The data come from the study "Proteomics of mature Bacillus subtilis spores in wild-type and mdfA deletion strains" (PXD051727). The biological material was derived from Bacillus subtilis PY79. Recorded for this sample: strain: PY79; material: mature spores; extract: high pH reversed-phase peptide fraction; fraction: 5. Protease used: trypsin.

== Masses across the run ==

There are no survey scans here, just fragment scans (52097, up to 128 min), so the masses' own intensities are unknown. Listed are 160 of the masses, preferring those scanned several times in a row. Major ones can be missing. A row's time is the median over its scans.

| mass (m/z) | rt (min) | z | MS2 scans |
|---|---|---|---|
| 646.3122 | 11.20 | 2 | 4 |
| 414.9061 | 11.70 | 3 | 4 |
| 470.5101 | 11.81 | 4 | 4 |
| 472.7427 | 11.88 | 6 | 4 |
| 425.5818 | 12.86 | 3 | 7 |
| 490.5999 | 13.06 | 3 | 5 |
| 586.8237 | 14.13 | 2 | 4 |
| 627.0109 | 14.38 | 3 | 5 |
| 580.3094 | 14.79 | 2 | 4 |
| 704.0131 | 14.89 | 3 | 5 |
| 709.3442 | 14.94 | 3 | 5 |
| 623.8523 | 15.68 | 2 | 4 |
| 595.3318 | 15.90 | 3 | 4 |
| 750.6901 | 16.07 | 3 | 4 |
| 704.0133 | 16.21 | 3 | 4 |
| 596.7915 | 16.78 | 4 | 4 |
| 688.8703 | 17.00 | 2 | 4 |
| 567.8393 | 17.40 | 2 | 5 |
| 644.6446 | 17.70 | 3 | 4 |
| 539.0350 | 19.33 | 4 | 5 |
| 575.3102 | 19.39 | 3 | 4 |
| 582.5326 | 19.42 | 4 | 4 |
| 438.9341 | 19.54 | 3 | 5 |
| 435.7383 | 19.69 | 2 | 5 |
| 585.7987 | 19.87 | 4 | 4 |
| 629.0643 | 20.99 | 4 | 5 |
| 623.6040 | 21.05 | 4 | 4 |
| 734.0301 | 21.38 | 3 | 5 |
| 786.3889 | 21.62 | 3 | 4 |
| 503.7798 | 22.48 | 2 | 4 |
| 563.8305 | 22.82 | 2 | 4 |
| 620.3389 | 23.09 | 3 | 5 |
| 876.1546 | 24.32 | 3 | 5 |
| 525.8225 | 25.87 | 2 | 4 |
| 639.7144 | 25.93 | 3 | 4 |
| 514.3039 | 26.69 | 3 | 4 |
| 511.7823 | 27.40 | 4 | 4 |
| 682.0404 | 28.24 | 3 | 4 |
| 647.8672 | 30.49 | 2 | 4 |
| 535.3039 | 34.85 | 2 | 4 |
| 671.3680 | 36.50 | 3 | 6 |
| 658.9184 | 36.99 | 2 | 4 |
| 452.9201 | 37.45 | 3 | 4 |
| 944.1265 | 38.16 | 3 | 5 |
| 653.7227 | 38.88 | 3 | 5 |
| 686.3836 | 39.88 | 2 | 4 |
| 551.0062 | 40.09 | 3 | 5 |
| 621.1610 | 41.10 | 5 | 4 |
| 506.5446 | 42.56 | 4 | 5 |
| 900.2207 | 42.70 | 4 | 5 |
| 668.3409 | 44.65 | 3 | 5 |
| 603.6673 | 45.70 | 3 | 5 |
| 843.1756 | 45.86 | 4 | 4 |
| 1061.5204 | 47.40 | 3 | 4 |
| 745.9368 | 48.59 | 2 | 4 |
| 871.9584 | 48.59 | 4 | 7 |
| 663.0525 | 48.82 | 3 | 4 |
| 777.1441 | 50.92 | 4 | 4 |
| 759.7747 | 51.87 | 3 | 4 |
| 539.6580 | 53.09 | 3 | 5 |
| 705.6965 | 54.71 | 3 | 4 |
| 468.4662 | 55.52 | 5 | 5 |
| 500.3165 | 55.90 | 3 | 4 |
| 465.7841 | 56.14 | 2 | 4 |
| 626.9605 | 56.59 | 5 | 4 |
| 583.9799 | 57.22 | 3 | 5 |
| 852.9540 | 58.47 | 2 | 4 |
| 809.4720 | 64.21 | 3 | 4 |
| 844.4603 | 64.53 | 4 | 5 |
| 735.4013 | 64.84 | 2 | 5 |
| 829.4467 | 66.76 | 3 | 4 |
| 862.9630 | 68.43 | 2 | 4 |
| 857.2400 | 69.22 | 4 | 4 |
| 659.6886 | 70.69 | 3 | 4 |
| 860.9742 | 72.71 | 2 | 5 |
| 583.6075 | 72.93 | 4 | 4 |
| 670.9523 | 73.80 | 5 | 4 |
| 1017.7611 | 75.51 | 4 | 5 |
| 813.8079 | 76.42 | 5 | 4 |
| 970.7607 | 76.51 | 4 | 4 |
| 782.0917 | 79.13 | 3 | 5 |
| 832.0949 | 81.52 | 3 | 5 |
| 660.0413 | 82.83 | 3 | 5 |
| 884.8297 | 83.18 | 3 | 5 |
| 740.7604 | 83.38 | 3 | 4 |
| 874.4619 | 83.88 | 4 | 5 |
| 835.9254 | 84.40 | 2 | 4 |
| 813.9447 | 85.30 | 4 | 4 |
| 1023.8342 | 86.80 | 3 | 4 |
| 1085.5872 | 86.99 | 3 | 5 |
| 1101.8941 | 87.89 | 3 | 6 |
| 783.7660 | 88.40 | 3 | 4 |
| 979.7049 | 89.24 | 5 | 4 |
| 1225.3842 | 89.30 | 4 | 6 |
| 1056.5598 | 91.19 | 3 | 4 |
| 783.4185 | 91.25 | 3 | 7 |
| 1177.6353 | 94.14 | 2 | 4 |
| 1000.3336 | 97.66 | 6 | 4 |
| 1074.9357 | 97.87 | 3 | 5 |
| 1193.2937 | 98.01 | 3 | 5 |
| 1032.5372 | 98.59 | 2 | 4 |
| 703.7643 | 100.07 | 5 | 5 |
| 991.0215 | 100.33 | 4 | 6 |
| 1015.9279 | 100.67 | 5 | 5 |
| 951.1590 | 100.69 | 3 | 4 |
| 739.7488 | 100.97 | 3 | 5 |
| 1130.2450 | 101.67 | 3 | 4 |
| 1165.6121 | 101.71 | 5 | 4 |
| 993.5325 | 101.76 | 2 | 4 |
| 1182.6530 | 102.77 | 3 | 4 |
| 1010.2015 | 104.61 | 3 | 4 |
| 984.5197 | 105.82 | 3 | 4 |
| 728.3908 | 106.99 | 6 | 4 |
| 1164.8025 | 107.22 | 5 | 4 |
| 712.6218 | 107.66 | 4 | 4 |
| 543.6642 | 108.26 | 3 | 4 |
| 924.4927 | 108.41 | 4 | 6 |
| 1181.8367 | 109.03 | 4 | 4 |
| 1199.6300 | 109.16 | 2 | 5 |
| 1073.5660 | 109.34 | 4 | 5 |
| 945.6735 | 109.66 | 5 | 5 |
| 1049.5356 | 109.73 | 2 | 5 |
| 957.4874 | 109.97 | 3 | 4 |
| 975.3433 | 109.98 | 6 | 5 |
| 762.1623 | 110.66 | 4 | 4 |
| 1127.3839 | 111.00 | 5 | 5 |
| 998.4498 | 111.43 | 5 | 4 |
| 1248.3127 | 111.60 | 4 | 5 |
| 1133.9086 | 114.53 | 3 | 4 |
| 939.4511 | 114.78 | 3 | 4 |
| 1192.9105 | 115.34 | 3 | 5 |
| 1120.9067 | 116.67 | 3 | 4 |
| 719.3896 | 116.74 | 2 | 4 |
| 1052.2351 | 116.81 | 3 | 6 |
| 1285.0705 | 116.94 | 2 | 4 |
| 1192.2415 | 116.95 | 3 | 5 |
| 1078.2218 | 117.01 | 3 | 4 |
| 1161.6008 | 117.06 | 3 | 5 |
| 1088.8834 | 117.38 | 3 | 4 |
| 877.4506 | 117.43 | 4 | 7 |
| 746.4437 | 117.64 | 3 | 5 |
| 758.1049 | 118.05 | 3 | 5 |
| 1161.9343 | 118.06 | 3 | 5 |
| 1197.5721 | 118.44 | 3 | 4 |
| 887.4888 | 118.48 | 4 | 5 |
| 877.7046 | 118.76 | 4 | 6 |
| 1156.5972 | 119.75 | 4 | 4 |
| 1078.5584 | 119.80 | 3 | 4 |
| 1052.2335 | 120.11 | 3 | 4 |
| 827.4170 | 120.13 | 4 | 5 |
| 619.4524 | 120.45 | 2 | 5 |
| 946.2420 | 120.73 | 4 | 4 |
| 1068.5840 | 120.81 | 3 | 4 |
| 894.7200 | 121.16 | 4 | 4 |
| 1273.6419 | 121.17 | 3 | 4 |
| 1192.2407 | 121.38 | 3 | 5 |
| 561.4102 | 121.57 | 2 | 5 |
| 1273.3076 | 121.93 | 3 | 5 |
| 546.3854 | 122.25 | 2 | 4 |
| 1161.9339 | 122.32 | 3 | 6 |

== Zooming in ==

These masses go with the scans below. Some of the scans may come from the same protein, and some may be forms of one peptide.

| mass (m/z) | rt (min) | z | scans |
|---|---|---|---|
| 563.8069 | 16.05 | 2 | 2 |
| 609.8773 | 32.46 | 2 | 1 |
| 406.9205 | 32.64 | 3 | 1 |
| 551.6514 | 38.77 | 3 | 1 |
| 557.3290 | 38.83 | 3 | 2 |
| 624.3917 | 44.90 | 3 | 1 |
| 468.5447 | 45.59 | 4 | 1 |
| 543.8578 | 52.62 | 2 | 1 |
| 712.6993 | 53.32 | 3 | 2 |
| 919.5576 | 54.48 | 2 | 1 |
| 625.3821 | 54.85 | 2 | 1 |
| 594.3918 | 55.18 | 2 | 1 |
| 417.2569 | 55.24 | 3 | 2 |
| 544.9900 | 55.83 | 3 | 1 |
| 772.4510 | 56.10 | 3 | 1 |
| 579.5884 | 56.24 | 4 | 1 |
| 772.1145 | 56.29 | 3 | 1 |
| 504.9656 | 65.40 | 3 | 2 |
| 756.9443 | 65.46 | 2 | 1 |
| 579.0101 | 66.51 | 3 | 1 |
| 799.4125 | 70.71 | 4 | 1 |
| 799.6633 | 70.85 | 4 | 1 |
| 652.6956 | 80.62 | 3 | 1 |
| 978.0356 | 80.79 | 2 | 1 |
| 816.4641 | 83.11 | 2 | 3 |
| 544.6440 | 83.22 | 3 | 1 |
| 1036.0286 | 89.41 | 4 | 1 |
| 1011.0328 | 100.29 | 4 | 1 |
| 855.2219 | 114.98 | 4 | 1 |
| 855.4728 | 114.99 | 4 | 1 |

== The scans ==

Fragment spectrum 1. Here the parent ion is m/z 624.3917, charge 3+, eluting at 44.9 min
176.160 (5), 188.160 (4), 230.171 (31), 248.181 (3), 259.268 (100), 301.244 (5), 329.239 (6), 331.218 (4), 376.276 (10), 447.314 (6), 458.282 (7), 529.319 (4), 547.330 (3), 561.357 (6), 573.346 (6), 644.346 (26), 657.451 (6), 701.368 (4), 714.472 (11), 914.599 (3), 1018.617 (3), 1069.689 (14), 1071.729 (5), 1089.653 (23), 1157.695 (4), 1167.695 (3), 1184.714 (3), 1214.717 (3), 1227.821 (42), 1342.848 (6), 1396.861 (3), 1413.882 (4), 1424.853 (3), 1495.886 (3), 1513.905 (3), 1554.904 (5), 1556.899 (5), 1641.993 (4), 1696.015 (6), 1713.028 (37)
Peaks accounted for:
  230.171 tag ion
  301.244 a1
  329.239 b1
  376.276 y1
  447.314 y2
  458.282 b2
  529.319 b3
  644.346 b4
  657.451 y4
  701.368 b5
  714.472 y5
  1071.729 y6
  1157.695 b7
  1214.717 b8
  1227.821 y8
  1342.848 y9
  1396.861 y10-NH3
  1413.882 y10
  1424.853 b10
  1495.886 b11
Likeliest peptide: [TMT6plex]-VEADGVK[TMT6plex]GPIAK[TMT6plex]
Estimated confidence: almost certain, 99%

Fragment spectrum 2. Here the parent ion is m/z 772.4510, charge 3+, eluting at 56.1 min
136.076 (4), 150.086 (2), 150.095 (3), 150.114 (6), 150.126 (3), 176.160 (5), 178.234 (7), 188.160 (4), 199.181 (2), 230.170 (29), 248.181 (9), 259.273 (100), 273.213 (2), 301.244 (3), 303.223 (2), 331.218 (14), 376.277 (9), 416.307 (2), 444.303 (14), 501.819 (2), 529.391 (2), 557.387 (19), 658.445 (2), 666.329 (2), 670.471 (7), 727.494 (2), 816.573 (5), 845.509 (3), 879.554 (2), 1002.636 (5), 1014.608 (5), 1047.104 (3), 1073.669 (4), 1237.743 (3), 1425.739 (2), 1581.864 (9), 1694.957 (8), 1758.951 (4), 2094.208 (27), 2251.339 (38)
Peaks accounted for:
  136.076 immonium Y
  230.170 tag ion
  303.223 a1
  331.218 b1
  376.277 y1
  416.307 a2
  444.303 b2
  529.391 a3
  557.387 b3
  670.471 b4
  727.494 b5
  816.573 y3-CH4SO
  1002.636 y5-CH4SO
  1014.608 b8
  1073.669 y6-CH4SO
Likeliest peptide: [TMT6plex]-TILIGGTEYAGEM[Oxidation]K[TMT6plex]K[TMT6plex] as its M+1 isotope
Estimated confidence: almost certain, 99%

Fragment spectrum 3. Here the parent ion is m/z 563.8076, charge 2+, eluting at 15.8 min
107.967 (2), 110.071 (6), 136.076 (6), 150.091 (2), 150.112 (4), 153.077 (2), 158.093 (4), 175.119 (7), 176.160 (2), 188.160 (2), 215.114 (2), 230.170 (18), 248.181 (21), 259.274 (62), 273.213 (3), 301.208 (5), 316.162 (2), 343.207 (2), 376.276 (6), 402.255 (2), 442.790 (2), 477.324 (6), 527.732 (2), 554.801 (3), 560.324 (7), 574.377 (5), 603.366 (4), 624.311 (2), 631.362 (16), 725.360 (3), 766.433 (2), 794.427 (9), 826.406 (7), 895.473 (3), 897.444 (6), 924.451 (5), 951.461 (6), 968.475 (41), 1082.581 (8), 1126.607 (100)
Peaks accounted for:
  136.076 immonium Y
  158.093 y1-NH3
  175.119 y1
  215.114 y2-NH3
  230.170 tag ion
  273.213 a1
  301.208 b1
  316.162 y3-NH3
  402.255 b2
  554.801 parent-H2O++
  560.324 b4
  603.366 a5
  624.311 y6
  631.362 b5
  725.360 y7
  766.433 a6
  794.427 b6
  826.406 y8
  895.473 b7
  1126.607 parent
Likeliest peptide: [TMT6plex]-ATTGAYTGR
Estimated confidence: almost certain, 99%

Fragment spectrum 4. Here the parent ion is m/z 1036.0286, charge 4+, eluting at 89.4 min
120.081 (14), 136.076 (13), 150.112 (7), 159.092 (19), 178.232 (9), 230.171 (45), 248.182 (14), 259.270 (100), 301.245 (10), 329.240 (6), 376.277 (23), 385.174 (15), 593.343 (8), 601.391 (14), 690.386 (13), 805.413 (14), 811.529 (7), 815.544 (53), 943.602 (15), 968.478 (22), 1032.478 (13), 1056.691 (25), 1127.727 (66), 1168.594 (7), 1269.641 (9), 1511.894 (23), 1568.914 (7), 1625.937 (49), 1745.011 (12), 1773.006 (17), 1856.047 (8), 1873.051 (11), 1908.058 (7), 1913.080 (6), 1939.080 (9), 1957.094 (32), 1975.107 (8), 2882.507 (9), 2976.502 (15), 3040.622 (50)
Peaks accounted for:
  120.081 immonium F
  136.076 immonium Y
  159.092 immonium W
  230.171 tag ion
  376.277 y1
  385.174 PGTE internal
  690.386 y4-CH4SO
  805.413 y5-CH4SO
  815.544 b3
  943.602 b4
  968.478 y6-CH4SO
  1032.478 y6
  1056.691 b5
  1127.727 b6
  1168.594 y8-CH4SO
  1269.641 y9-CH4SO
  1511.894 b10
  1568.914 b11
  1625.937 b12
  1745.011 a13
  1773.006 b13
  1856.047 b14-H2O
  1957.094 b15-H2O
  1975.107 b15
Likeliest peptide: [TMT6plex]-IK[TMT6plex]N[Deamidated]QIAPGTEGGFTTYWPTGEVTSIYDAC[Carbamidomethyl]M[Oxidation]K[TMT6plex] as its M+1 isotope
Estimated confidence: about even, 55%

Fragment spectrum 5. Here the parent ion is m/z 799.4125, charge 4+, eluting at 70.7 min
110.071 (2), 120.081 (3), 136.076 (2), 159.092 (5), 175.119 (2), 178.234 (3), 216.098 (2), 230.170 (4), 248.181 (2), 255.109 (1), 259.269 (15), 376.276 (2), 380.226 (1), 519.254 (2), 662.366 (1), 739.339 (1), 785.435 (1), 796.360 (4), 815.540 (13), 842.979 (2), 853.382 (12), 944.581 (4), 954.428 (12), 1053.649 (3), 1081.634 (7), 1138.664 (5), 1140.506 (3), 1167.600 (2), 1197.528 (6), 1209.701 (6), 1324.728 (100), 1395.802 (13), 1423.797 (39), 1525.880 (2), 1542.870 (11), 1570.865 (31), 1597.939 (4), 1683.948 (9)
Peaks accounted for:
  110.071 immonium H
  120.081 immonium F
  136.076 immonium Y
  159.092 immonium W
  175.119 y1
  216.098 NT internal
  230.170 tag ion
  380.226 b6+++
  519.254 y5
  739.339 y7
  796.360 y8
  815.540 b3
  853.382 y9
  944.581 b4
  954.428 y10
  1053.649 a5
  1081.634 b5
  1138.664 b6
  1140.506 y11
  1197.528 y12
  1209.701 b7
  1324.728 b8
  1395.802 a9
  1423.797 b9
  1542.870 a10
  1570.865 b10
  1683.948 b11
Likeliest peptide: [TMT6plex]-K[TMT6plex]IDEHGADVFLVNTGWTGGGYGTGER
Estimated confidence: almost certain, 99%

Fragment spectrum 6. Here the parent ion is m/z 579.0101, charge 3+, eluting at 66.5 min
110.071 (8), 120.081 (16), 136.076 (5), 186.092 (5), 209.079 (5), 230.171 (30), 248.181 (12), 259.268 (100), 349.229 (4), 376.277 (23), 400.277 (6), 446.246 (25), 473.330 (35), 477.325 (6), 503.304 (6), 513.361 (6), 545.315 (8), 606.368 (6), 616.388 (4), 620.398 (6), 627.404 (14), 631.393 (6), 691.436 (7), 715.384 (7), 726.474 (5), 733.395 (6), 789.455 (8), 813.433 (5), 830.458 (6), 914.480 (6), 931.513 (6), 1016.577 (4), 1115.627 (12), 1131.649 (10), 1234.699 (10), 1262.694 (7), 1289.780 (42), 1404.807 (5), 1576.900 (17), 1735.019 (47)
Peaks accounted for:
  120.081 immonium F
  230.171 tag ion
  376.277 y1
  446.246 b2
  473.330 y2
  620.398 y3
  691.436 y4
  813.433 b5-NH3
  830.458 b5
  914.480 b6-NH3
  931.513 b6
  1115.627 b8
  1234.699 a9
  1262.694 b9
  1289.780 y9
  1404.807 y10
  1735.019 parent
Likeliest peptide: [TMT6plex]-TN[Deamidated]LRDTIAFPK[TMT6plex]
Estimated confidence: almost certain, 98%

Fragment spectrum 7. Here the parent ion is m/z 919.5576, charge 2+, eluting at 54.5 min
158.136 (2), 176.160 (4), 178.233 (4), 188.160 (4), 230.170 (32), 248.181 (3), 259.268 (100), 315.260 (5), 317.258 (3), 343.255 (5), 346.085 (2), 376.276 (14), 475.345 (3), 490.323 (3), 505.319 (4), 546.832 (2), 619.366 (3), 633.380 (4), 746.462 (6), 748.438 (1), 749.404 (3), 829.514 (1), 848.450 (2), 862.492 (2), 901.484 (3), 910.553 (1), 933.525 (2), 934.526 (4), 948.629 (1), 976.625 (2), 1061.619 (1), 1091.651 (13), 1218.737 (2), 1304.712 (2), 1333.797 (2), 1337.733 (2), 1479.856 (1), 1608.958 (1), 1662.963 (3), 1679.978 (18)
Peaks accounted for:
  230.170 tag ion
  315.260 a1
  343.255 b1
  376.276 y1
  490.323 b2
  505.319 y2
  619.366 b3
  633.380 y3
  746.462 y4
  749.404 FEK[TMT6plex]D internal
  948.629 a4
  976.625 b4
  1091.651 b5
  1218.737 y6
Likeliest peptide: [TMT6plex]-IFEK[TMT6plex]DIQEK[TMT6plex] as its M+1 isotope
Estimated confidence: almost certain, 99%

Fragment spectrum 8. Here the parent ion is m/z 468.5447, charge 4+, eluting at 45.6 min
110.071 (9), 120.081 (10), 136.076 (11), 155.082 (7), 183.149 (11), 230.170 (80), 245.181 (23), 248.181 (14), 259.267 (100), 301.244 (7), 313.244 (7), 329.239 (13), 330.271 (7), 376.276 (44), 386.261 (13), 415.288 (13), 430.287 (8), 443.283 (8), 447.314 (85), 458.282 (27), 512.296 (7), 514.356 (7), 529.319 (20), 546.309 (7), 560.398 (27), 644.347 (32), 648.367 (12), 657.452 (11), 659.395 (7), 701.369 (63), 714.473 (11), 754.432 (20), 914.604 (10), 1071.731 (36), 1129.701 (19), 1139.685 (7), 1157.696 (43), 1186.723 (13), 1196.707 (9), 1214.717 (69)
The same neutral mass as scan 1, in a different charge state. Recurring here: scan 1's b5, b7, b8, y1, y2, y4, y5 and y6.
Peaks accounted for:
  155.082 GP internal
  230.170 tag ion
  301.244 a1
  329.239 b1
  376.276 y1
  415.288 K[TMT6plex]G internal
  430.287 a2
  447.314 y2
  458.282 b2
  514.356 GVK[TMT6plex] internal
  529.319 b3
  560.398 y3
  644.347 b4
  657.452 y4
  701.369 b5
  714.473 y5
  1071.731 y6
  1129.701 a7
  1139.685 b7-H2O
  1157.696 b7
  1186.723 a8
  1196.707 b8-H2O
  1214.717 b8
Likeliest peptide: [TMT6plex]-VEADGVK[TMT6plex]GPIAK[TMT6plex]
Estimated confidence: almost certain, 99%

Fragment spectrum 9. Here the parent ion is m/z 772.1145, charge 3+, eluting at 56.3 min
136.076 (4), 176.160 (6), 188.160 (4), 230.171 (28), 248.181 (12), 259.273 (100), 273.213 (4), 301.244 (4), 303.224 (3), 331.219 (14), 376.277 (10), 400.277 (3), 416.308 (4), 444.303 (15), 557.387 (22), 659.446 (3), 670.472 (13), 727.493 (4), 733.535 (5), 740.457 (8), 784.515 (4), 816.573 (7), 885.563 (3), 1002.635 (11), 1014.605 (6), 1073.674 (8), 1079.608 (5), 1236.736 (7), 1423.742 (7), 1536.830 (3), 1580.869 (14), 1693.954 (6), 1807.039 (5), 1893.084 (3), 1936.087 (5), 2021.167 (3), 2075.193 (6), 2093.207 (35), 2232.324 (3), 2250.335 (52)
Peaks accounted for:
  136.076 immonium Y
  230.171 tag ion
  303.224 a1
  331.219 b1
  376.277 y1
  416.308 a2
  444.303 b2
  557.387 b3
  670.472 b4
  727.493 b5
  733.535 y2
  784.515 b6
  816.573 y3-CH4SO
  885.563 b7
  1002.635 y5-CH4SO
  1014.605 b8
  1073.674 y6-CH4SO
  1236.736 y7-CH4SO
  1580.869 y11-CH4SO
  1693.954 y12-CH4SO
  1807.039 y13-CH4SO
Likeliest peptide: [TMT6plex]-TILIGGTEYAGEM[Oxidation]K[TMT6plex]K[TMT6plex]
Estimated confidence: almost certain, 99%

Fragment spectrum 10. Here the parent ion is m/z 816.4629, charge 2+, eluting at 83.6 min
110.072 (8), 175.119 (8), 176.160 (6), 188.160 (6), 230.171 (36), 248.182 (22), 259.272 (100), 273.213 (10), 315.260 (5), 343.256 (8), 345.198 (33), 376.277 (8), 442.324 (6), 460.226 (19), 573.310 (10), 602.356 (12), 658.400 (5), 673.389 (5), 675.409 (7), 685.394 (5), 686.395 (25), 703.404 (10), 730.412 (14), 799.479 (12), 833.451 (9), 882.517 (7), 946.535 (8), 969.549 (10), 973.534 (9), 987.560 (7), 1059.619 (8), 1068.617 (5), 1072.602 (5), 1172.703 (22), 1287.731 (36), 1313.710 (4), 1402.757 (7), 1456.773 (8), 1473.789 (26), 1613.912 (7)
Peaks accounted for:
  175.119 y1
  230.171 tag ion
  345.198 b1
  460.226 b2
  573.310 b3
  658.400 a4
  686.395 b4
  799.479 b5
  833.451 y8
  882.517 b6-H2O
  946.535 y9
  969.549 b7-H2O
  987.560 b7
  1059.619 y10
  1068.617 b8-H2O
  1172.703 y11
  1287.731 y12
Likeliest peptide: [TMT6plex]-N[Deamidated]DLLITSVLSGNR
Estimated confidence: almost certain, 99%

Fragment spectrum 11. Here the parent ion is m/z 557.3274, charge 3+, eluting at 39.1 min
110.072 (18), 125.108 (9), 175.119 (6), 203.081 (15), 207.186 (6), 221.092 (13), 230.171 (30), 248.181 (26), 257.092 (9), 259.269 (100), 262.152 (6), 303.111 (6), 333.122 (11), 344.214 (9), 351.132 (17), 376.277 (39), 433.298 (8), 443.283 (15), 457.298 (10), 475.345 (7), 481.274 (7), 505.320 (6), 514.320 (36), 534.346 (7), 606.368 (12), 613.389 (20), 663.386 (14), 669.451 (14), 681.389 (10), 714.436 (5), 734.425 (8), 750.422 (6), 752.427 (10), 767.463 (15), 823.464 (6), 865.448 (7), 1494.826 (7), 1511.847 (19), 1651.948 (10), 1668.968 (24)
Peaks accounted for:
  110.072 immonium H
  230.171 tag ion
  376.277 y1
  481.274 b2
  505.320 y2
  606.368 y3
  663.386 b4-H2O
  681.389 b4
  752.427 b5
  823.464 b6
Likeliest peptide: [TMT6plex]-HNLSAAQLTEK[TMT6plex]
Estimated confidence: almost certain, 99%

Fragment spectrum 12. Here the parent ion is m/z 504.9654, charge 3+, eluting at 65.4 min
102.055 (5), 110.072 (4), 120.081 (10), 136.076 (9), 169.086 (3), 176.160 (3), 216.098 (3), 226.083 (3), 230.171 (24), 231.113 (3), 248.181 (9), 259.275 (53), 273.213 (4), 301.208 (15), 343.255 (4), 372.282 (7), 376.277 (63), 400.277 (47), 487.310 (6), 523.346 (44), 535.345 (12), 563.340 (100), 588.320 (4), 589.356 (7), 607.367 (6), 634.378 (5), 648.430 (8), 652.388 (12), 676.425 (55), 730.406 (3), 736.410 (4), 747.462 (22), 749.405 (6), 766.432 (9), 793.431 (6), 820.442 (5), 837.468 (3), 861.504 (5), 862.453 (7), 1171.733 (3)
Peaks accounted for:
  102.055 immonium E
  120.081 immonium F
  136.076 immonium Y
  230.171 tag ion
  273.213 a1
  301.208 b1
  372.282 a2
  376.277 y1
  400.277 b2
  523.346 y2
  535.345 a3
  563.340 b3
  634.378 y3-H2O
  648.430 a4
  652.388 y3
  676.425 b4
  747.462 b5
  749.405 y4-NH3
  766.432 y4
  820.442 y5-NH3
  837.468 y5
  861.504 b6
Likeliest peptide: [TMT6plex]-AVYLANEFK[TMT6plex]
Estimated confidence: almost certain, 99%

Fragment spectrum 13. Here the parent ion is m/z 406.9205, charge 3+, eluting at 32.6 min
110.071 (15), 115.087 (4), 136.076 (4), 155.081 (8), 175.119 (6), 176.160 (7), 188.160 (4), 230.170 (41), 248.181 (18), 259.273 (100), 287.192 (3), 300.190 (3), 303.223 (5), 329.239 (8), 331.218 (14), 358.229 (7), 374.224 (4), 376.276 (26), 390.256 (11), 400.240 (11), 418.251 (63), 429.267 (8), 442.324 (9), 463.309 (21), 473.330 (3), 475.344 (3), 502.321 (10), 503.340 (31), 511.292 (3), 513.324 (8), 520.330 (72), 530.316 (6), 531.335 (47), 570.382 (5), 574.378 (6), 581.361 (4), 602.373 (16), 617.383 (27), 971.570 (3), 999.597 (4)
Peaks accounted for:
  155.081 PG internal
  230.170 tag ion
  300.190 y4-H2O++
  303.223 a1
  331.218 b1
  376.276 y1
  390.256 a2
  400.240 b2-H2O
  418.251 b2
  463.309 y2
  502.321 y3-H2O
  503.340 a3
  513.324 b3-H2O
  520.330 y3
  531.335 b3
  574.378 a4
  602.373 b4
  617.383 y4
Likeliest peptide: [TMT6plex]-TSLAPGSK[TMT6plex]
Estimated confidence: almost certain, 99%

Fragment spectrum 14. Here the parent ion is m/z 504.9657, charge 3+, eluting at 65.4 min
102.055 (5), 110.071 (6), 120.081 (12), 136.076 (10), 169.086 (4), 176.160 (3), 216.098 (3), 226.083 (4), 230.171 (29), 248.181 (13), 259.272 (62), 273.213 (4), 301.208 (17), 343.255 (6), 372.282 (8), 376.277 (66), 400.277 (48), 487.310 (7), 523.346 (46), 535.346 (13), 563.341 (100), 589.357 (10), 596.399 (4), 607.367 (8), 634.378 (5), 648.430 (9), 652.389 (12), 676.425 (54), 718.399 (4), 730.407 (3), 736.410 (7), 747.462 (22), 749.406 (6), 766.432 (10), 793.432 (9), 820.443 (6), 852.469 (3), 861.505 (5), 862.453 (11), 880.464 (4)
Same precursor as scan 12 and at about the same time. Recurring here: that scan's b3, b4, b5, b6, y1, y2, y3 and y4.
Peaks accounted for:
  102.055 immonium E
  120.081 immonium F
  136.076 immonium Y
  230.171 tag ion
  273.213 a1
  301.208 b1
  372.282 a2
  376.277 y1
  400.277 b2
  523.346 y2
  535.346 a3
  563.341 b3
  634.378 y3-H2O
  648.430 a4
  652.389 y3
  676.425 b4
  747.462 b5
  749.406 y4-NH3
  766.432 y4
  820.443 y5-NH3
  861.505 b6
Likeliest peptide: [TMT6plex]-AVYLANEFK[TMT6plex]
Estimated confidence: almost certain, 99%

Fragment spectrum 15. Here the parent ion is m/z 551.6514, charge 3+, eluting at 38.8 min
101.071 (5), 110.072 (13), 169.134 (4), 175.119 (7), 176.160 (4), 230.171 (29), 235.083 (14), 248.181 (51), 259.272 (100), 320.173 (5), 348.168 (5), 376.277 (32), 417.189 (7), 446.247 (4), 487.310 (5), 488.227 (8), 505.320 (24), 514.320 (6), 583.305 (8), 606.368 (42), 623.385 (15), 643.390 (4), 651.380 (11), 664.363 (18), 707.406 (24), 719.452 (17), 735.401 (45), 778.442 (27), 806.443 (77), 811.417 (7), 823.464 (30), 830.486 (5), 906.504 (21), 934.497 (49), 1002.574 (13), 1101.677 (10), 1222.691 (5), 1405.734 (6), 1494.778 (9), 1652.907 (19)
Relative to scan 11, the neutral mass is about 17.03 Da lighter. The peaks in common include scan 11's y1, y2 and y3. Shifted by that mass: that scan's b4 to 664.363, b5 to 735.401, b6 to 806.443.
Peaks accounted for:
  101.071 immonium Q
  110.072 immonium H
  230.171 tag ion
  376.277 y1
  487.310 y2-H2O
  505.320 y2
  606.368 y3
  664.363 b4
  707.406 a5
  719.452 y4
  735.401 b5
  778.442 a6
  806.443 b6
  830.486 y5-NH3
  906.504 a7
  934.497 b7
Likeliest peptide: [TMT6plex]-HN[Ammonia-loss]LSAAQLTEK[TMT6plex]
Estimated confidence: more likely than not, 70%

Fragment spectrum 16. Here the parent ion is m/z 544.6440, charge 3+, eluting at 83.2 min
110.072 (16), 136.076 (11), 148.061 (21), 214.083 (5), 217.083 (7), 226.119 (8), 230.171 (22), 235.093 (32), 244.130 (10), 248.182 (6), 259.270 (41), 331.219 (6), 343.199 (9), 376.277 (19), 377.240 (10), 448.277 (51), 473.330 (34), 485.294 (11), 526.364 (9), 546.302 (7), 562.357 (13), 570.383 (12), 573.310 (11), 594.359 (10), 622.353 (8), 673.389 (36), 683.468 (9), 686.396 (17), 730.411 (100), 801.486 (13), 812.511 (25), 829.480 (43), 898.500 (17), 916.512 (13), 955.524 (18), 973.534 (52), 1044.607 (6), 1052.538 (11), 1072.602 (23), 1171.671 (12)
Peaks accounted for:
  230.171 tag ion
  546.302 y5
  573.310 b3
  686.396 b4
Likeliest peptide: [TMT6plex]-N[Deamidated]DLLITSVLSGNR
Estimated confidence: less likely, 30%

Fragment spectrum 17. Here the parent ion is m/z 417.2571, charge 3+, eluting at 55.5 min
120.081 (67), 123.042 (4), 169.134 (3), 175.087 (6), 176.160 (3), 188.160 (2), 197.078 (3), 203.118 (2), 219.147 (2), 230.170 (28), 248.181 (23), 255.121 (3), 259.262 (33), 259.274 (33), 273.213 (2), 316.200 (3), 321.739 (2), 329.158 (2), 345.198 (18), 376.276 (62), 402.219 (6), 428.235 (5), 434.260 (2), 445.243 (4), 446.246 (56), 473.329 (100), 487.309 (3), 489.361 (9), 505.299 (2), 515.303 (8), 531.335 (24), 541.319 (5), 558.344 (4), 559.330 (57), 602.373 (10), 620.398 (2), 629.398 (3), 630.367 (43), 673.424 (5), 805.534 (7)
Against scan 6, this peptide measures about 485.26 Da lighter. Shared peaks include scan 6's y1, y2 and y3. Moved by the same mass: scan 6's b5 to 345.198 (b1 here), b6 to 446.246 (b2 here), b8 to 630.367 (b4 here).
Peaks accounted for:
  120.081 immonium F
  230.170 tag ion
  345.198 b1
  376.276 y1
  428.235 b2-H2O
  446.246 b2
  473.329 y2
  531.335 a3
  541.319 b3-H2O
  559.330 b3
  602.373 a4
  620.398 y3
  630.367 b4
  673.424 y4-H2O
Likeliest peptide: [TMT6plex]-DTIAFPK[TMT6plex]
Estimated confidence: almost certain, 99%

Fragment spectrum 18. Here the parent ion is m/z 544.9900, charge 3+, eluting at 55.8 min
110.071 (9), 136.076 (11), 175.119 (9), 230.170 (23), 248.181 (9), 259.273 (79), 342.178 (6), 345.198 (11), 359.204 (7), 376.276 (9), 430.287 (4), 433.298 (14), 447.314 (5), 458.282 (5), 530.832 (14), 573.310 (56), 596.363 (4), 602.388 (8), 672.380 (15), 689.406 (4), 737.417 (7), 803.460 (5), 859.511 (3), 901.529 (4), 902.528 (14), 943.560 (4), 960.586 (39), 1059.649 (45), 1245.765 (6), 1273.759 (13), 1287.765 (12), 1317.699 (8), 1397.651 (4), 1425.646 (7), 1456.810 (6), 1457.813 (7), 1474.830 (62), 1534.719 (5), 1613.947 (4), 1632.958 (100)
Peaks accounted for:
  175.119 y1
  230.170 tag ion
  342.178 y3-NH3
  345.198 b1
  359.204 y3
  430.287 a2
  458.282 b2
  573.310 b3
  602.388 PFK[TMT6plex] internal
  672.380 b4
  943.560 y6-NH3
  960.586 y6
  1059.649 y7
  1245.765 a7
  1273.759 b7
  1287.765 y9
Likeliest peptide: [TMT6plex]-DIDVPFK[TMT6plex]PSR as its M+1 isotope
Estimated confidence: almost certain, 99%

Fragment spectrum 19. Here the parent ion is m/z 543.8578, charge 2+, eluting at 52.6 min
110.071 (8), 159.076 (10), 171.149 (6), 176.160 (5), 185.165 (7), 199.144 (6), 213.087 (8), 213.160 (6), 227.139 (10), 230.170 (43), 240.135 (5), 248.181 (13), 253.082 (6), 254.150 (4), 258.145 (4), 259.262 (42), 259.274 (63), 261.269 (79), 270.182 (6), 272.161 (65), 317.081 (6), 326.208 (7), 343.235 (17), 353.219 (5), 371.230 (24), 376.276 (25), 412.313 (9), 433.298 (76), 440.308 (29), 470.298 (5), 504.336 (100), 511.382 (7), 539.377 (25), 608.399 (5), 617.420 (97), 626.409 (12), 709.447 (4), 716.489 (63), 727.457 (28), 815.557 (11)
Peaks accounted for:
  159.076 b2
  171.149 VV-CO internal
  185.165 LV-CO internal
  199.144 VV internal
  213.160 LV internal
  230.170 tag ion
  254.150 b3-H2O
  270.182 GLV internal
  272.161 b3
  343.235 a4
  353.219 b4-H2O
  371.230 b4
  376.276 y1
  433.298 y2
  470.298 b5
  504.336 y3
  617.420 y4
  716.489 y5
  815.557 y6
Likeliest peptide: TGLVVLAGK[TMT6plex]
Estimated confidence: almost certain, 99%

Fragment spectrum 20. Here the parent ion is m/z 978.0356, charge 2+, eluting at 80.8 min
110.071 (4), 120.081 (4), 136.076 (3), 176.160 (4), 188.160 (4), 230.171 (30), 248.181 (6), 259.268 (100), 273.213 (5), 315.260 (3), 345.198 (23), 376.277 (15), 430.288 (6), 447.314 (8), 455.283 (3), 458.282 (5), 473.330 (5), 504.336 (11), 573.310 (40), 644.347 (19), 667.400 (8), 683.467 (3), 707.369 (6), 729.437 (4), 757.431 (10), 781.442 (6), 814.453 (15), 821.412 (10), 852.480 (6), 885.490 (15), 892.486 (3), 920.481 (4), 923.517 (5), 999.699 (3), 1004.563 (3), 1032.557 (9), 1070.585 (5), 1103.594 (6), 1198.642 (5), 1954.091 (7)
Peaks accounted for:
  120.081 immonium F
  136.076 immonium Y
  230.171 tag ion
  345.198 b1
  376.277 y1
  430.288 a2
  447.314 y2
  458.282 b2
  504.336 y3
  573.310 b3
  644.347 b4
  667.400 y4
  729.437 a5
  757.431 b5
  781.442 y5
  814.453 b6
  852.480 y6
  885.490 b7
  923.517 y7
  1004.563 a8
  1032.557 b8
  1070.585 y8
  1103.594 b9
  1198.642 y10
Likeliest peptide: [TMT6plex]-DIDALGAFAANYGAK[TMT6plex]
Estimated confidence: almost certain, 99%

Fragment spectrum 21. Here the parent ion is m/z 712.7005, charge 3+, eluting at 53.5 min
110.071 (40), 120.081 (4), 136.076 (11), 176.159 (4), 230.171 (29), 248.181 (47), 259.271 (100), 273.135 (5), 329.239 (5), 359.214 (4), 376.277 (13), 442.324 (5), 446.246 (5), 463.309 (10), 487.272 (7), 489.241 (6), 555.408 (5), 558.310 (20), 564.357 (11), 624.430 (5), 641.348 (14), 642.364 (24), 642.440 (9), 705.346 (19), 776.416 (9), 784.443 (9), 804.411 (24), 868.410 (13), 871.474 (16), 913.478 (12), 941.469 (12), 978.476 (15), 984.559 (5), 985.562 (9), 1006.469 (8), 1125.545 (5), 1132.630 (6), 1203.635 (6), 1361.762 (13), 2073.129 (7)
Peaks accounted for:
  110.071 immonium H
  120.081 immonium F
  136.076 immonium Y
  230.171 tag ion
  359.214 b1
  376.277 y1
  463.309 y2
  487.272 b2
  558.310 b3
  564.357 y3
  641.348 b4-CH4SO
  705.346 b4
  784.443 y5
  804.411 b5-CH4SO
  868.410 b5
  871.474 y6
  941.469 b6-CH4SO
  984.559 y7
Likeliest peptide: [TMT6plex]-EQAM[Oxidation]YHFLSGYTSK[TMT6plex]
Estimated confidence: almost certain, 99%

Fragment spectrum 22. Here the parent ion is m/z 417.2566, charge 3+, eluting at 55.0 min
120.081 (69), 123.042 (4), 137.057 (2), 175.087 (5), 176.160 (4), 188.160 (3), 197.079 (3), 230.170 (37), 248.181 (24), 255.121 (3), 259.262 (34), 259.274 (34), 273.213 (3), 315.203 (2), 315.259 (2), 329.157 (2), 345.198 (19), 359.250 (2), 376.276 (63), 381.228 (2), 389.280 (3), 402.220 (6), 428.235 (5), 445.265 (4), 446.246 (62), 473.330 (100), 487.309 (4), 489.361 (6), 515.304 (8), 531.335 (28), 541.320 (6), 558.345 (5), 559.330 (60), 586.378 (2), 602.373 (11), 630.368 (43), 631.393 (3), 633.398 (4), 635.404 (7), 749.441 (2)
Same precursor as scan 17. Recurring here: that scan's b1, b2, b3, b4, y1 and y2.
Peaks accounted for:
  120.081 immonium F
  230.170 tag ion
  345.198 b1
  359.250 y1-NH3
  376.276 y1
  428.235 b2-H2O
  446.246 b2
  473.330 y2
  531.335 a3
  541.320 b3-H2O
  559.330 b3
  602.373 a4
  630.368 b4
Likeliest peptide: [TMT6plex]-DTIAFPK[TMT6plex]
Estimated confidence: almost certain, 99%

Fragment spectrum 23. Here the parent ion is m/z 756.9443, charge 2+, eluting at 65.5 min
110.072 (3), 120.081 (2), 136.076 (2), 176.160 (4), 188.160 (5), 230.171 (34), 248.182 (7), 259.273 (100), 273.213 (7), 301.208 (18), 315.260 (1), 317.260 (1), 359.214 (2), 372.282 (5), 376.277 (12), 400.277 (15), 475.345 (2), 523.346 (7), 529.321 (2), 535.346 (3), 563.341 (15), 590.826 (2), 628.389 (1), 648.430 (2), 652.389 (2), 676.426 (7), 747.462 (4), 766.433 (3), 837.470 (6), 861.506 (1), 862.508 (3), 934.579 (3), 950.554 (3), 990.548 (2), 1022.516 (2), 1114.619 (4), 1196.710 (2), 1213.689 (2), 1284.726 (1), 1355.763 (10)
Same neutral mass as scan 12, at another charge and at about the same time. The peaks in common include scan 12's b4, b5, b6, y1, y2, y3, y4 and y5.
Peaks accounted for:
  120.081 immonium F
  136.076 immonium Y
  230.171 tag ion
  273.213 a1
  301.208 b1
  372.282 a2
  376.277 y1
  400.277 b2
  523.346 y2
  535.346 a3
  563.341 b3
  648.430 a4
  652.389 y3
  676.426 b4
  747.462 b5
  766.433 y4
  837.470 y5
  861.506 b6
  950.554 y6
  990.548 b7
Likeliest peptide: [TMT6plex]-AVYLANEFK[TMT6plex]
Estimated confidence: almost certain, 99%

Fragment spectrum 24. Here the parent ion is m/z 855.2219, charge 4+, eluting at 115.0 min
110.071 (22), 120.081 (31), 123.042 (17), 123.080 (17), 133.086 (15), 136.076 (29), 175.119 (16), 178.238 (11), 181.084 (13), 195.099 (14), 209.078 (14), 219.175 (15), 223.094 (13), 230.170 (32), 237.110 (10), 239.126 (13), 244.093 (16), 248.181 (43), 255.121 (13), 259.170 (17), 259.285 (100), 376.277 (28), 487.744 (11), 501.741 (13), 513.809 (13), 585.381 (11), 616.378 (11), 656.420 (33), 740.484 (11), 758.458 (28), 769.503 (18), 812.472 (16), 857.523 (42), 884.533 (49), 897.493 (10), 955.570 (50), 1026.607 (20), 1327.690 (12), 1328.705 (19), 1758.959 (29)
Peaks accounted for:
  120.081 immonium F
  175.119 y1
  230.170 tag ion
  244.093 GAD internal
  585.381 b3
  616.378 y6
  656.420 b4
  758.458 y8
  769.503 b5
  857.523 y9
  884.533 b6
  955.570 b7
  1026.607 b8
  1327.690 b11
Likeliest peptide: [TMT6plex]-LIEALDAAEGDLLLFGADQFEVVAASLGALR as its M+1 isotope
Estimated confidence: highly likely, 90%

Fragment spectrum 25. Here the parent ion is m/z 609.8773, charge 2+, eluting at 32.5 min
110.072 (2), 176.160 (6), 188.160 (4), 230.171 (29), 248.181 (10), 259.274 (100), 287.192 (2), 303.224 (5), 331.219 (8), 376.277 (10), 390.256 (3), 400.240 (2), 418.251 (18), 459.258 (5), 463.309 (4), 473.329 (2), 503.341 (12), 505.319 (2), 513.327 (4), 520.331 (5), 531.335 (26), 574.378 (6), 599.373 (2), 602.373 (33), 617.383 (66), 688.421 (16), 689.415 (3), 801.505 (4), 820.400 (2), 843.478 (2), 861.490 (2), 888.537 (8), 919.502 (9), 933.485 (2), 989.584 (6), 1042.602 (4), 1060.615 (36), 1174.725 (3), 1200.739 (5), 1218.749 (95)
Same neutral mass as scan 13, in a different charge state and at about the same time. The peaks in common include scan 13's b1, b2, b3, b4, y1, y2, y3 and y4.
Peaks accounted for:
  230.171 tag ion
  303.224 a1
  331.219 b1
  376.277 y1
  390.256 a2
  400.240 b2-H2O
  418.251 b2
  463.309 y2
  503.341 a3
  513.327 b3-H2O
  520.331 y3
  531.335 b3
  574.378 a4
  599.373 y4-H2O
  602.373 b4
  617.383 y4
  688.421 y5
  801.505 y6
  843.478 b7
  888.537 y7
  1218.749 parent
Likeliest peptide: [TMT6plex]-TSLAPGSK[TMT6plex]
Estimated confidence: almost certain, 99%

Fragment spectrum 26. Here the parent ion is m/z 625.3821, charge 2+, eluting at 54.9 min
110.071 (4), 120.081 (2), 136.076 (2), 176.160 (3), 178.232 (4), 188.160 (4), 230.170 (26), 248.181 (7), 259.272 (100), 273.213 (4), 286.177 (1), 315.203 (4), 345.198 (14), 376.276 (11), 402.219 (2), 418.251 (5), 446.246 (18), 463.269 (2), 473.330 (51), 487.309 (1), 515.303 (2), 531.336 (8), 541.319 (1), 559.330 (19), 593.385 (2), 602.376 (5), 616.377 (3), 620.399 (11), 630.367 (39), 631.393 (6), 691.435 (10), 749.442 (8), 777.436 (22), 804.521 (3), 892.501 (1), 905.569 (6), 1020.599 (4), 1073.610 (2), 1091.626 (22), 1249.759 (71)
Same neutral mass as scan 17, at another charge. The peaks in common include that scan's b1, b2, b3, b4, y1, y2 and y3.
Peaks accounted for:
  120.081 immonium F
  230.170 tag ion
  286.177 TIA internal
  345.198 b1
  376.276 y1
  418.251 a2
  446.246 b2
  473.330 y2
  531.336 a3
  541.319 b3-H2O
  559.330 b3
  602.376 a4
  616.377 parent-H2O++
  620.399 y3
  630.367 b4
  691.435 y4
  749.442 a5
  777.436 b5
  804.521 y5
  905.569 y6
  1249.759 parent
Likeliest peptide: [TMT6plex]-DTIAFPK[TMT6plex]
Estimated confidence: almost certain, 99%

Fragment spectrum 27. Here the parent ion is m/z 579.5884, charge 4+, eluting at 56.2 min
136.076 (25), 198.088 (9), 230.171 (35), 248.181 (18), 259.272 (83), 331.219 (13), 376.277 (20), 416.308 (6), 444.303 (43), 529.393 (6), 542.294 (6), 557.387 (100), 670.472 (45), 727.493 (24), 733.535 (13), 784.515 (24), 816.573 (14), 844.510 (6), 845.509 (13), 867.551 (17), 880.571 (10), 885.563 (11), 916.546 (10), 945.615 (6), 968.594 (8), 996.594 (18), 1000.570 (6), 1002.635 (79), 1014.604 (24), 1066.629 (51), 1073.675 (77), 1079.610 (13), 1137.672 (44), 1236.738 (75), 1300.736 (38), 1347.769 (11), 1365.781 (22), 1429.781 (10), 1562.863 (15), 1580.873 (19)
Peaks accounted for:
  136.076 immonium Y
  230.171 tag ion
  331.219 b1
  376.277 y1
  416.308 a2
  444.303 b2
  529.393 a3
  557.387 b3
  670.472 b4
  727.493 b5
  733.535 y2
  784.515 b6
  816.573 y3-CH4SO
  867.551 b7-H2O
  880.571 y3
  885.563 b7
  945.615 y4-CH4SO
  996.594 b8-H2O
  1002.635 y5-CH4SO
  1014.604 b8
  1066.629 y5
  1073.675 y6-CH4SO
  1137.672 y6
  1236.738 y7-CH4SO
  1300.736 y7
  1365.781 y8-CH4SO
  1429.781 y8
  1580.873 y11-CH4SO
Likeliest peptide: [TMT6plex]-TILIGGTEYAGEM[Oxidation]K[TMT6plex]K[TMT6plex] as its M+1 isotope
Estimated confidence: almost certain, 99%

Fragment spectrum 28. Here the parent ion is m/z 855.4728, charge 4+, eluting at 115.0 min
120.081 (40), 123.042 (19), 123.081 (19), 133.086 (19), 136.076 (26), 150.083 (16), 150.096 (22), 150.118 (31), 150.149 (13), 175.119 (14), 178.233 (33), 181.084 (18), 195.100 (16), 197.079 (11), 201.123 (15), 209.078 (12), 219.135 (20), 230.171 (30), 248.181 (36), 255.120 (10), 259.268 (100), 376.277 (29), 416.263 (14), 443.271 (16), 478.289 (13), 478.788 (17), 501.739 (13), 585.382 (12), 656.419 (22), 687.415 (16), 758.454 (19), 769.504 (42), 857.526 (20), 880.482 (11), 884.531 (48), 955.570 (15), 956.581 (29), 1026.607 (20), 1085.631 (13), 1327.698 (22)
Peaks accounted for:
  120.081 immonium F
  175.119 y1
  230.171 tag ion
  416.263 y4
  585.382 b3
  656.419 b4
  687.415 y7
  758.454 y8
  769.504 b5
  857.526 y9
  884.531 b6
  955.570 b7
  956.581 b7 isotope
  1026.607 b8
  1085.631 y11
  1327.698 b11
Likeliest peptide: [TMT6plex]-LIEALDAAEGDLLLFGADQFEVVAASLGALR as its M+2 isotope
Estimated confidence: highly likely, 90%

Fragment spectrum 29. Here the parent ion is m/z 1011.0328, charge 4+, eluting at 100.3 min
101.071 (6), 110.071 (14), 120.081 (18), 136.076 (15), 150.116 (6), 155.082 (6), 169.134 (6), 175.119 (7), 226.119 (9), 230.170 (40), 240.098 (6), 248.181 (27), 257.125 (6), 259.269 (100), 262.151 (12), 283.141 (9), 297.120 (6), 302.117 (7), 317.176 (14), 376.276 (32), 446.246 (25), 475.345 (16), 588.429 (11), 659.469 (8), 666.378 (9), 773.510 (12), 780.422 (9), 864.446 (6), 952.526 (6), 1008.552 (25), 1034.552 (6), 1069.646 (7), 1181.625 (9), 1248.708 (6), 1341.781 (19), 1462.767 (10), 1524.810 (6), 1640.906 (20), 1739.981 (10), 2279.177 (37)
Peaks accounted for:
  101.071 immonium Q
  120.081 immonium F
  136.076 immonium Y
  230.170 tag ion
  376.276 y1
  446.246 b2
  475.345 y2
  588.429 y3
  659.469 y4
  773.510 y5
  1341.781 b9
  1640.906 b12
  1739.981 b13
  2279.177 b17
Likeliest peptide: [TMT6plex]-TDPIGVGK[TMT6plex]DGQNVYFNDIWPSM[Oxidation]DEINALVK[TMT6plex] as its M+2 isotope
Estimated confidence: more likely than not, 70%
Not ruled out: [TMT6plex]-TDPIGVGK[TMT6plex]DGQNVYFNDIW[Oxidation]PSMDEINALVK[TMT6plex] as its M+2 isotope (less likely, 5%); [TMT6plex]-TDPIGVGK[TMT6plex]DGQNVYFN[Deamidated]DIWPSM[Oxidation]DEINALVK[TMT6plex] as its M+1 isotope (less likely, 5%)

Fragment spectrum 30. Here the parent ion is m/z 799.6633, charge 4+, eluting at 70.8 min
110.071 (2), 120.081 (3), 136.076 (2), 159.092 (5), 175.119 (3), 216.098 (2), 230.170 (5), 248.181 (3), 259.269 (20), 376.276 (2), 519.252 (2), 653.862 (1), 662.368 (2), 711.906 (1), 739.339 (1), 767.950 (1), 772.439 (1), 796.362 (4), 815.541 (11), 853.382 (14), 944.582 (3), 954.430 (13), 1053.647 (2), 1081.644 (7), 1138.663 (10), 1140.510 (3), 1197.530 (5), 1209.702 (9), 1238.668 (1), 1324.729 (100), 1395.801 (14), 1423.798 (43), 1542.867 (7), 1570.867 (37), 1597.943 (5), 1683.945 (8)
Peaks accounted for:
  110.071 immonium H
  120.081 immonium F
  136.076 immonium Y
  159.092 immonium W
  175.119 y1
  216.098 NT internal
  230.170 tag ion
  519.252 y5
  653.862 b8-H2O++
  739.339 y7
  796.362 y8
  815.541 b3
  853.382 y9
  944.582 b4
  954.430 y10
  1053.647 a5
  1081.644 b5
  1138.663 b6
  1140.510 y11
  1197.530 y12
  1209.702 b7
  1324.729 b8
  1395.801 a9
  1423.798 b9
  1542.867 a10
  1570.867 b10
  1683.945 b11
Likeliest peptide: [TMT6plex]-K[TMT6plex]IDEHGADVFLVNTGWTGGGYGTGER as its M+1 isotope
Estimated confidence: highly likely, 95%

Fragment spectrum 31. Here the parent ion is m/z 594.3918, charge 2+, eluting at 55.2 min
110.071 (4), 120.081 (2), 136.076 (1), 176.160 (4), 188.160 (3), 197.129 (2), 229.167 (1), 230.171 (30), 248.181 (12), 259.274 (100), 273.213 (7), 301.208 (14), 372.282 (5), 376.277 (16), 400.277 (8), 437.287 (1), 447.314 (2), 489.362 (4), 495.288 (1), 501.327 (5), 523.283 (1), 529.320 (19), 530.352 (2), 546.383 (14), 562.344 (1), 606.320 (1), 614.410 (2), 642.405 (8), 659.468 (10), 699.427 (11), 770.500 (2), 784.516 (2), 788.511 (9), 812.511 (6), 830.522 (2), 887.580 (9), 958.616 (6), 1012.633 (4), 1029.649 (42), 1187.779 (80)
Peaks accounted for:
  230.171 tag ion
  273.213 a1
  301.208 b1
  372.282 a2
  376.277 y1
  400.277 b2
  489.362 y2
  501.327 a3
  529.320 b3
  546.383 y3
  614.410 a4
  642.405 b4
  659.468 y4
  699.427 b5
  770.500 y5-H2O
  784.516 a6
  788.511 y5
  812.511 b6
  887.580 y6
  1187.779 parent
Likeliest peptide: [TMT6plex]-AVELGLK[TMT6plex]
Estimated confidence: almost certain, 99%

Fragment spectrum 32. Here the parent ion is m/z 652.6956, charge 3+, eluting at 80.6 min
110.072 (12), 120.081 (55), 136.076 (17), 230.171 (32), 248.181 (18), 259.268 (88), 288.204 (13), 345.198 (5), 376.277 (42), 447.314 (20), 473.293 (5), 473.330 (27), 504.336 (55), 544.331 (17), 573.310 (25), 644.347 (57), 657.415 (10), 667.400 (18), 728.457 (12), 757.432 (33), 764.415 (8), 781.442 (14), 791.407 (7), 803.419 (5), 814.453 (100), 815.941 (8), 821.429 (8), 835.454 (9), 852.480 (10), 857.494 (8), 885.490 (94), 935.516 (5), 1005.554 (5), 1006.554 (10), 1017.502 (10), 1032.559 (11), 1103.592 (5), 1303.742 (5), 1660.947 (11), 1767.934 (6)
Peaks accounted for:
  120.081 immonium F
  136.076 immonium Y
  230.171 tag ion
  345.198 b1
  376.277 y1
  447.314 y2
  504.336 y3
  573.310 b3
  644.347 b4
  667.400 y4
  757.432 b5
  764.415 y5-NH3
  781.442 y5
  814.453 b6
  835.454 y6-NH3
  852.480 y6
  857.494 a7
  885.490 b7
  1032.559 b8
  1103.592 b9
Likeliest peptide: [TMT6plex]-DIDALGAFAANYGAK[TMT6plex] as its M+1 isotope
Estimated confidence: almost certain, 99%

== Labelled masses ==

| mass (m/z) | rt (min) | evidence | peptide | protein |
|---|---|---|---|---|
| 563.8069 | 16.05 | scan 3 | [TMT6plex]-ATTGAYTGR | pckA |
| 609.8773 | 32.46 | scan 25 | [TMT6plex]-TSLAPGSK[TMT6plex] | citB |
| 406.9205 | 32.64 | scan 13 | [TMT6plex]-TSLAPGSK[TMT6plex] | citB |
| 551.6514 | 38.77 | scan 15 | [TMT6plex]-HN[Ammonia-loss]LSAAQLTEK[TMT6plex] (uncertain) | pckA, if the peptide is right |
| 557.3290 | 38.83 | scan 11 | [TMT6plex]-HNLSAAQLTEK[TMT6plex] | pckA |
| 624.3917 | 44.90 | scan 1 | [TMT6plex]-VEADGVK[TMT6plex]GPIAK[TMT6plex] | aspS |
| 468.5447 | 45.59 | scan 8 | [TMT6plex]-VEADGVK[TMT6plex]GPIAK[TMT6plex] | aspS |
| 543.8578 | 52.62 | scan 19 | TGLVVLAGK[TMT6plex] | citB |
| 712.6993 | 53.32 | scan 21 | [TMT6plex]-EQAM[Oxidation]YHFLSGYTSK[TMT6plex] | pckA |
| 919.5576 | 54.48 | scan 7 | [TMT6plex]-IFEK[TMT6plex]DIQEK[TMT6plex] as its M+1 isotope | aspS |
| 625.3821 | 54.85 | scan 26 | [TMT6plex]-DTIAFPK[TMT6plex] | aspS |
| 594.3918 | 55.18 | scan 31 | [TMT6plex]-AVELGLK[TMT6plex] | citB |
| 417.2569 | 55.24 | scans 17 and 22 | [TMT6plex]-DTIAFPK[TMT6plex] | aspS |
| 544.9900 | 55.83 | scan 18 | [TMT6plex]-DIDVPFK[TMT6plex]PSR as its M+1 isotope | citB |
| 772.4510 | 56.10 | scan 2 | [TMT6plex]-TILIGGTEYAGEM[Oxidation]K[TMT6plex]K[TMT6plex] as its M+1 isotope | pckA |
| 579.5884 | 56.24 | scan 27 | [TMT6plex]-TILIGGTEYAGEM[Oxidation]K[TMT6plex]K[TMT6plex] as its M+1 isotope | pckA |
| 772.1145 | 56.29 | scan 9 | [TMT6plex]-TILIGGTEYAGEM[Oxidation]K[TMT6plex]K[TMT6plex] | pckA |
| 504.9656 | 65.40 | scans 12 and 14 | [TMT6plex]-AVYLANEFK[TMT6plex] | pckA |
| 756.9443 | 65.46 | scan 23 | [TMT6plex]-AVYLANEFK[TMT6plex] | pckA |
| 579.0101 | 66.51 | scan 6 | [TMT6plex]-TN[Deamidated]LRDTIAFPK[TMT6plex] | aspS |
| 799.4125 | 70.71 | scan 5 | [TMT6plex]-K[TMT6plex]IDEHGADVFLVNTGWTGGGYGTGER | pckA |
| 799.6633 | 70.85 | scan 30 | [TMT6plex]-K[TMT6plex]IDEHGADVFLVNTGWTGGGYGTGER as its M+1 isotope | pckA |
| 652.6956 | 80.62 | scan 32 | [TMT6plex]-DIDALGAFAANYGAK[TMT6plex] as its M+1 isotope | aspS |
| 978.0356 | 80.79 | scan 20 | [TMT6plex]-DIDALGAFAANYGAK[TMT6plex] | aspS |
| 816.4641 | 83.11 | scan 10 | [TMT6plex]-N[Deamidated]DLLITSVLSGNR | citB |
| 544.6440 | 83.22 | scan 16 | [TMT6plex]-N[Deamidated]DLLITSVLSGNR (only a guess) | citB, if the peptide is right |
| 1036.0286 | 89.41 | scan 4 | [TMT6plex]-IK[TMT6plex]N[Deamidated]QIAPGTEGGFTTYWPTGEVTSIYDAC[Carbamidomethyl]M[Oxidation]K[TMT6plex] as its M+1 isotope (uncertain) | citB, if the peptide is right |
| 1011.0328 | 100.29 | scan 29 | [TMT6plex]-TDPIGVGK[TMT6plex]DGQNVYFNDIWPSM[Oxidation]DEINALVK[TMT6plex] as its M+2 isotope (modification uncertain) | citB |
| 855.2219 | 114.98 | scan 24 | [TMT6plex]-LIEALDAAEGDLLLFGADQFEVVAASLGALR as its M+1 isotope | aspS |
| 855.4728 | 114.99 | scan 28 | [TMT6plex]-LIEALDAAEGDLLLFGADQFEVVAASLGALR as its M+2 isotope | aspS |

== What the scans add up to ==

- Scans 1, 6, 7, 8, 17, 20, 22, 24, 26, 28 and 32: 6 peptides of Aspartate--tRNA(Asp/Asn) ligase (aspS, O32038). These scans cover residues 340-354, 361-372, 382-412, 493-501 and 549-559 of its 592 residues.
- Scans 2, 3, 5, 9, 11, 12, 14, 21, 23, 27 and 30: 6 peptides of Phosphoenolpyruvate carboxykinase (ATP) (pckA, P54418). These scans cover residues 21-31, 48-56, 184-198, 362-375, 413-438 and 499-507 of its 527 residues. Scan 15 may belong here too.
- Scans 10, 13, 18, 19, 25, 29 and 31: 6 peptides of Aconitate hydratase A (citB, P09339). These scans cover residues 83-92, 469-475, 482-489, 537-549, 585-614 and 778-786 of its 909 residues. Scans 4 and 16 may belong here too.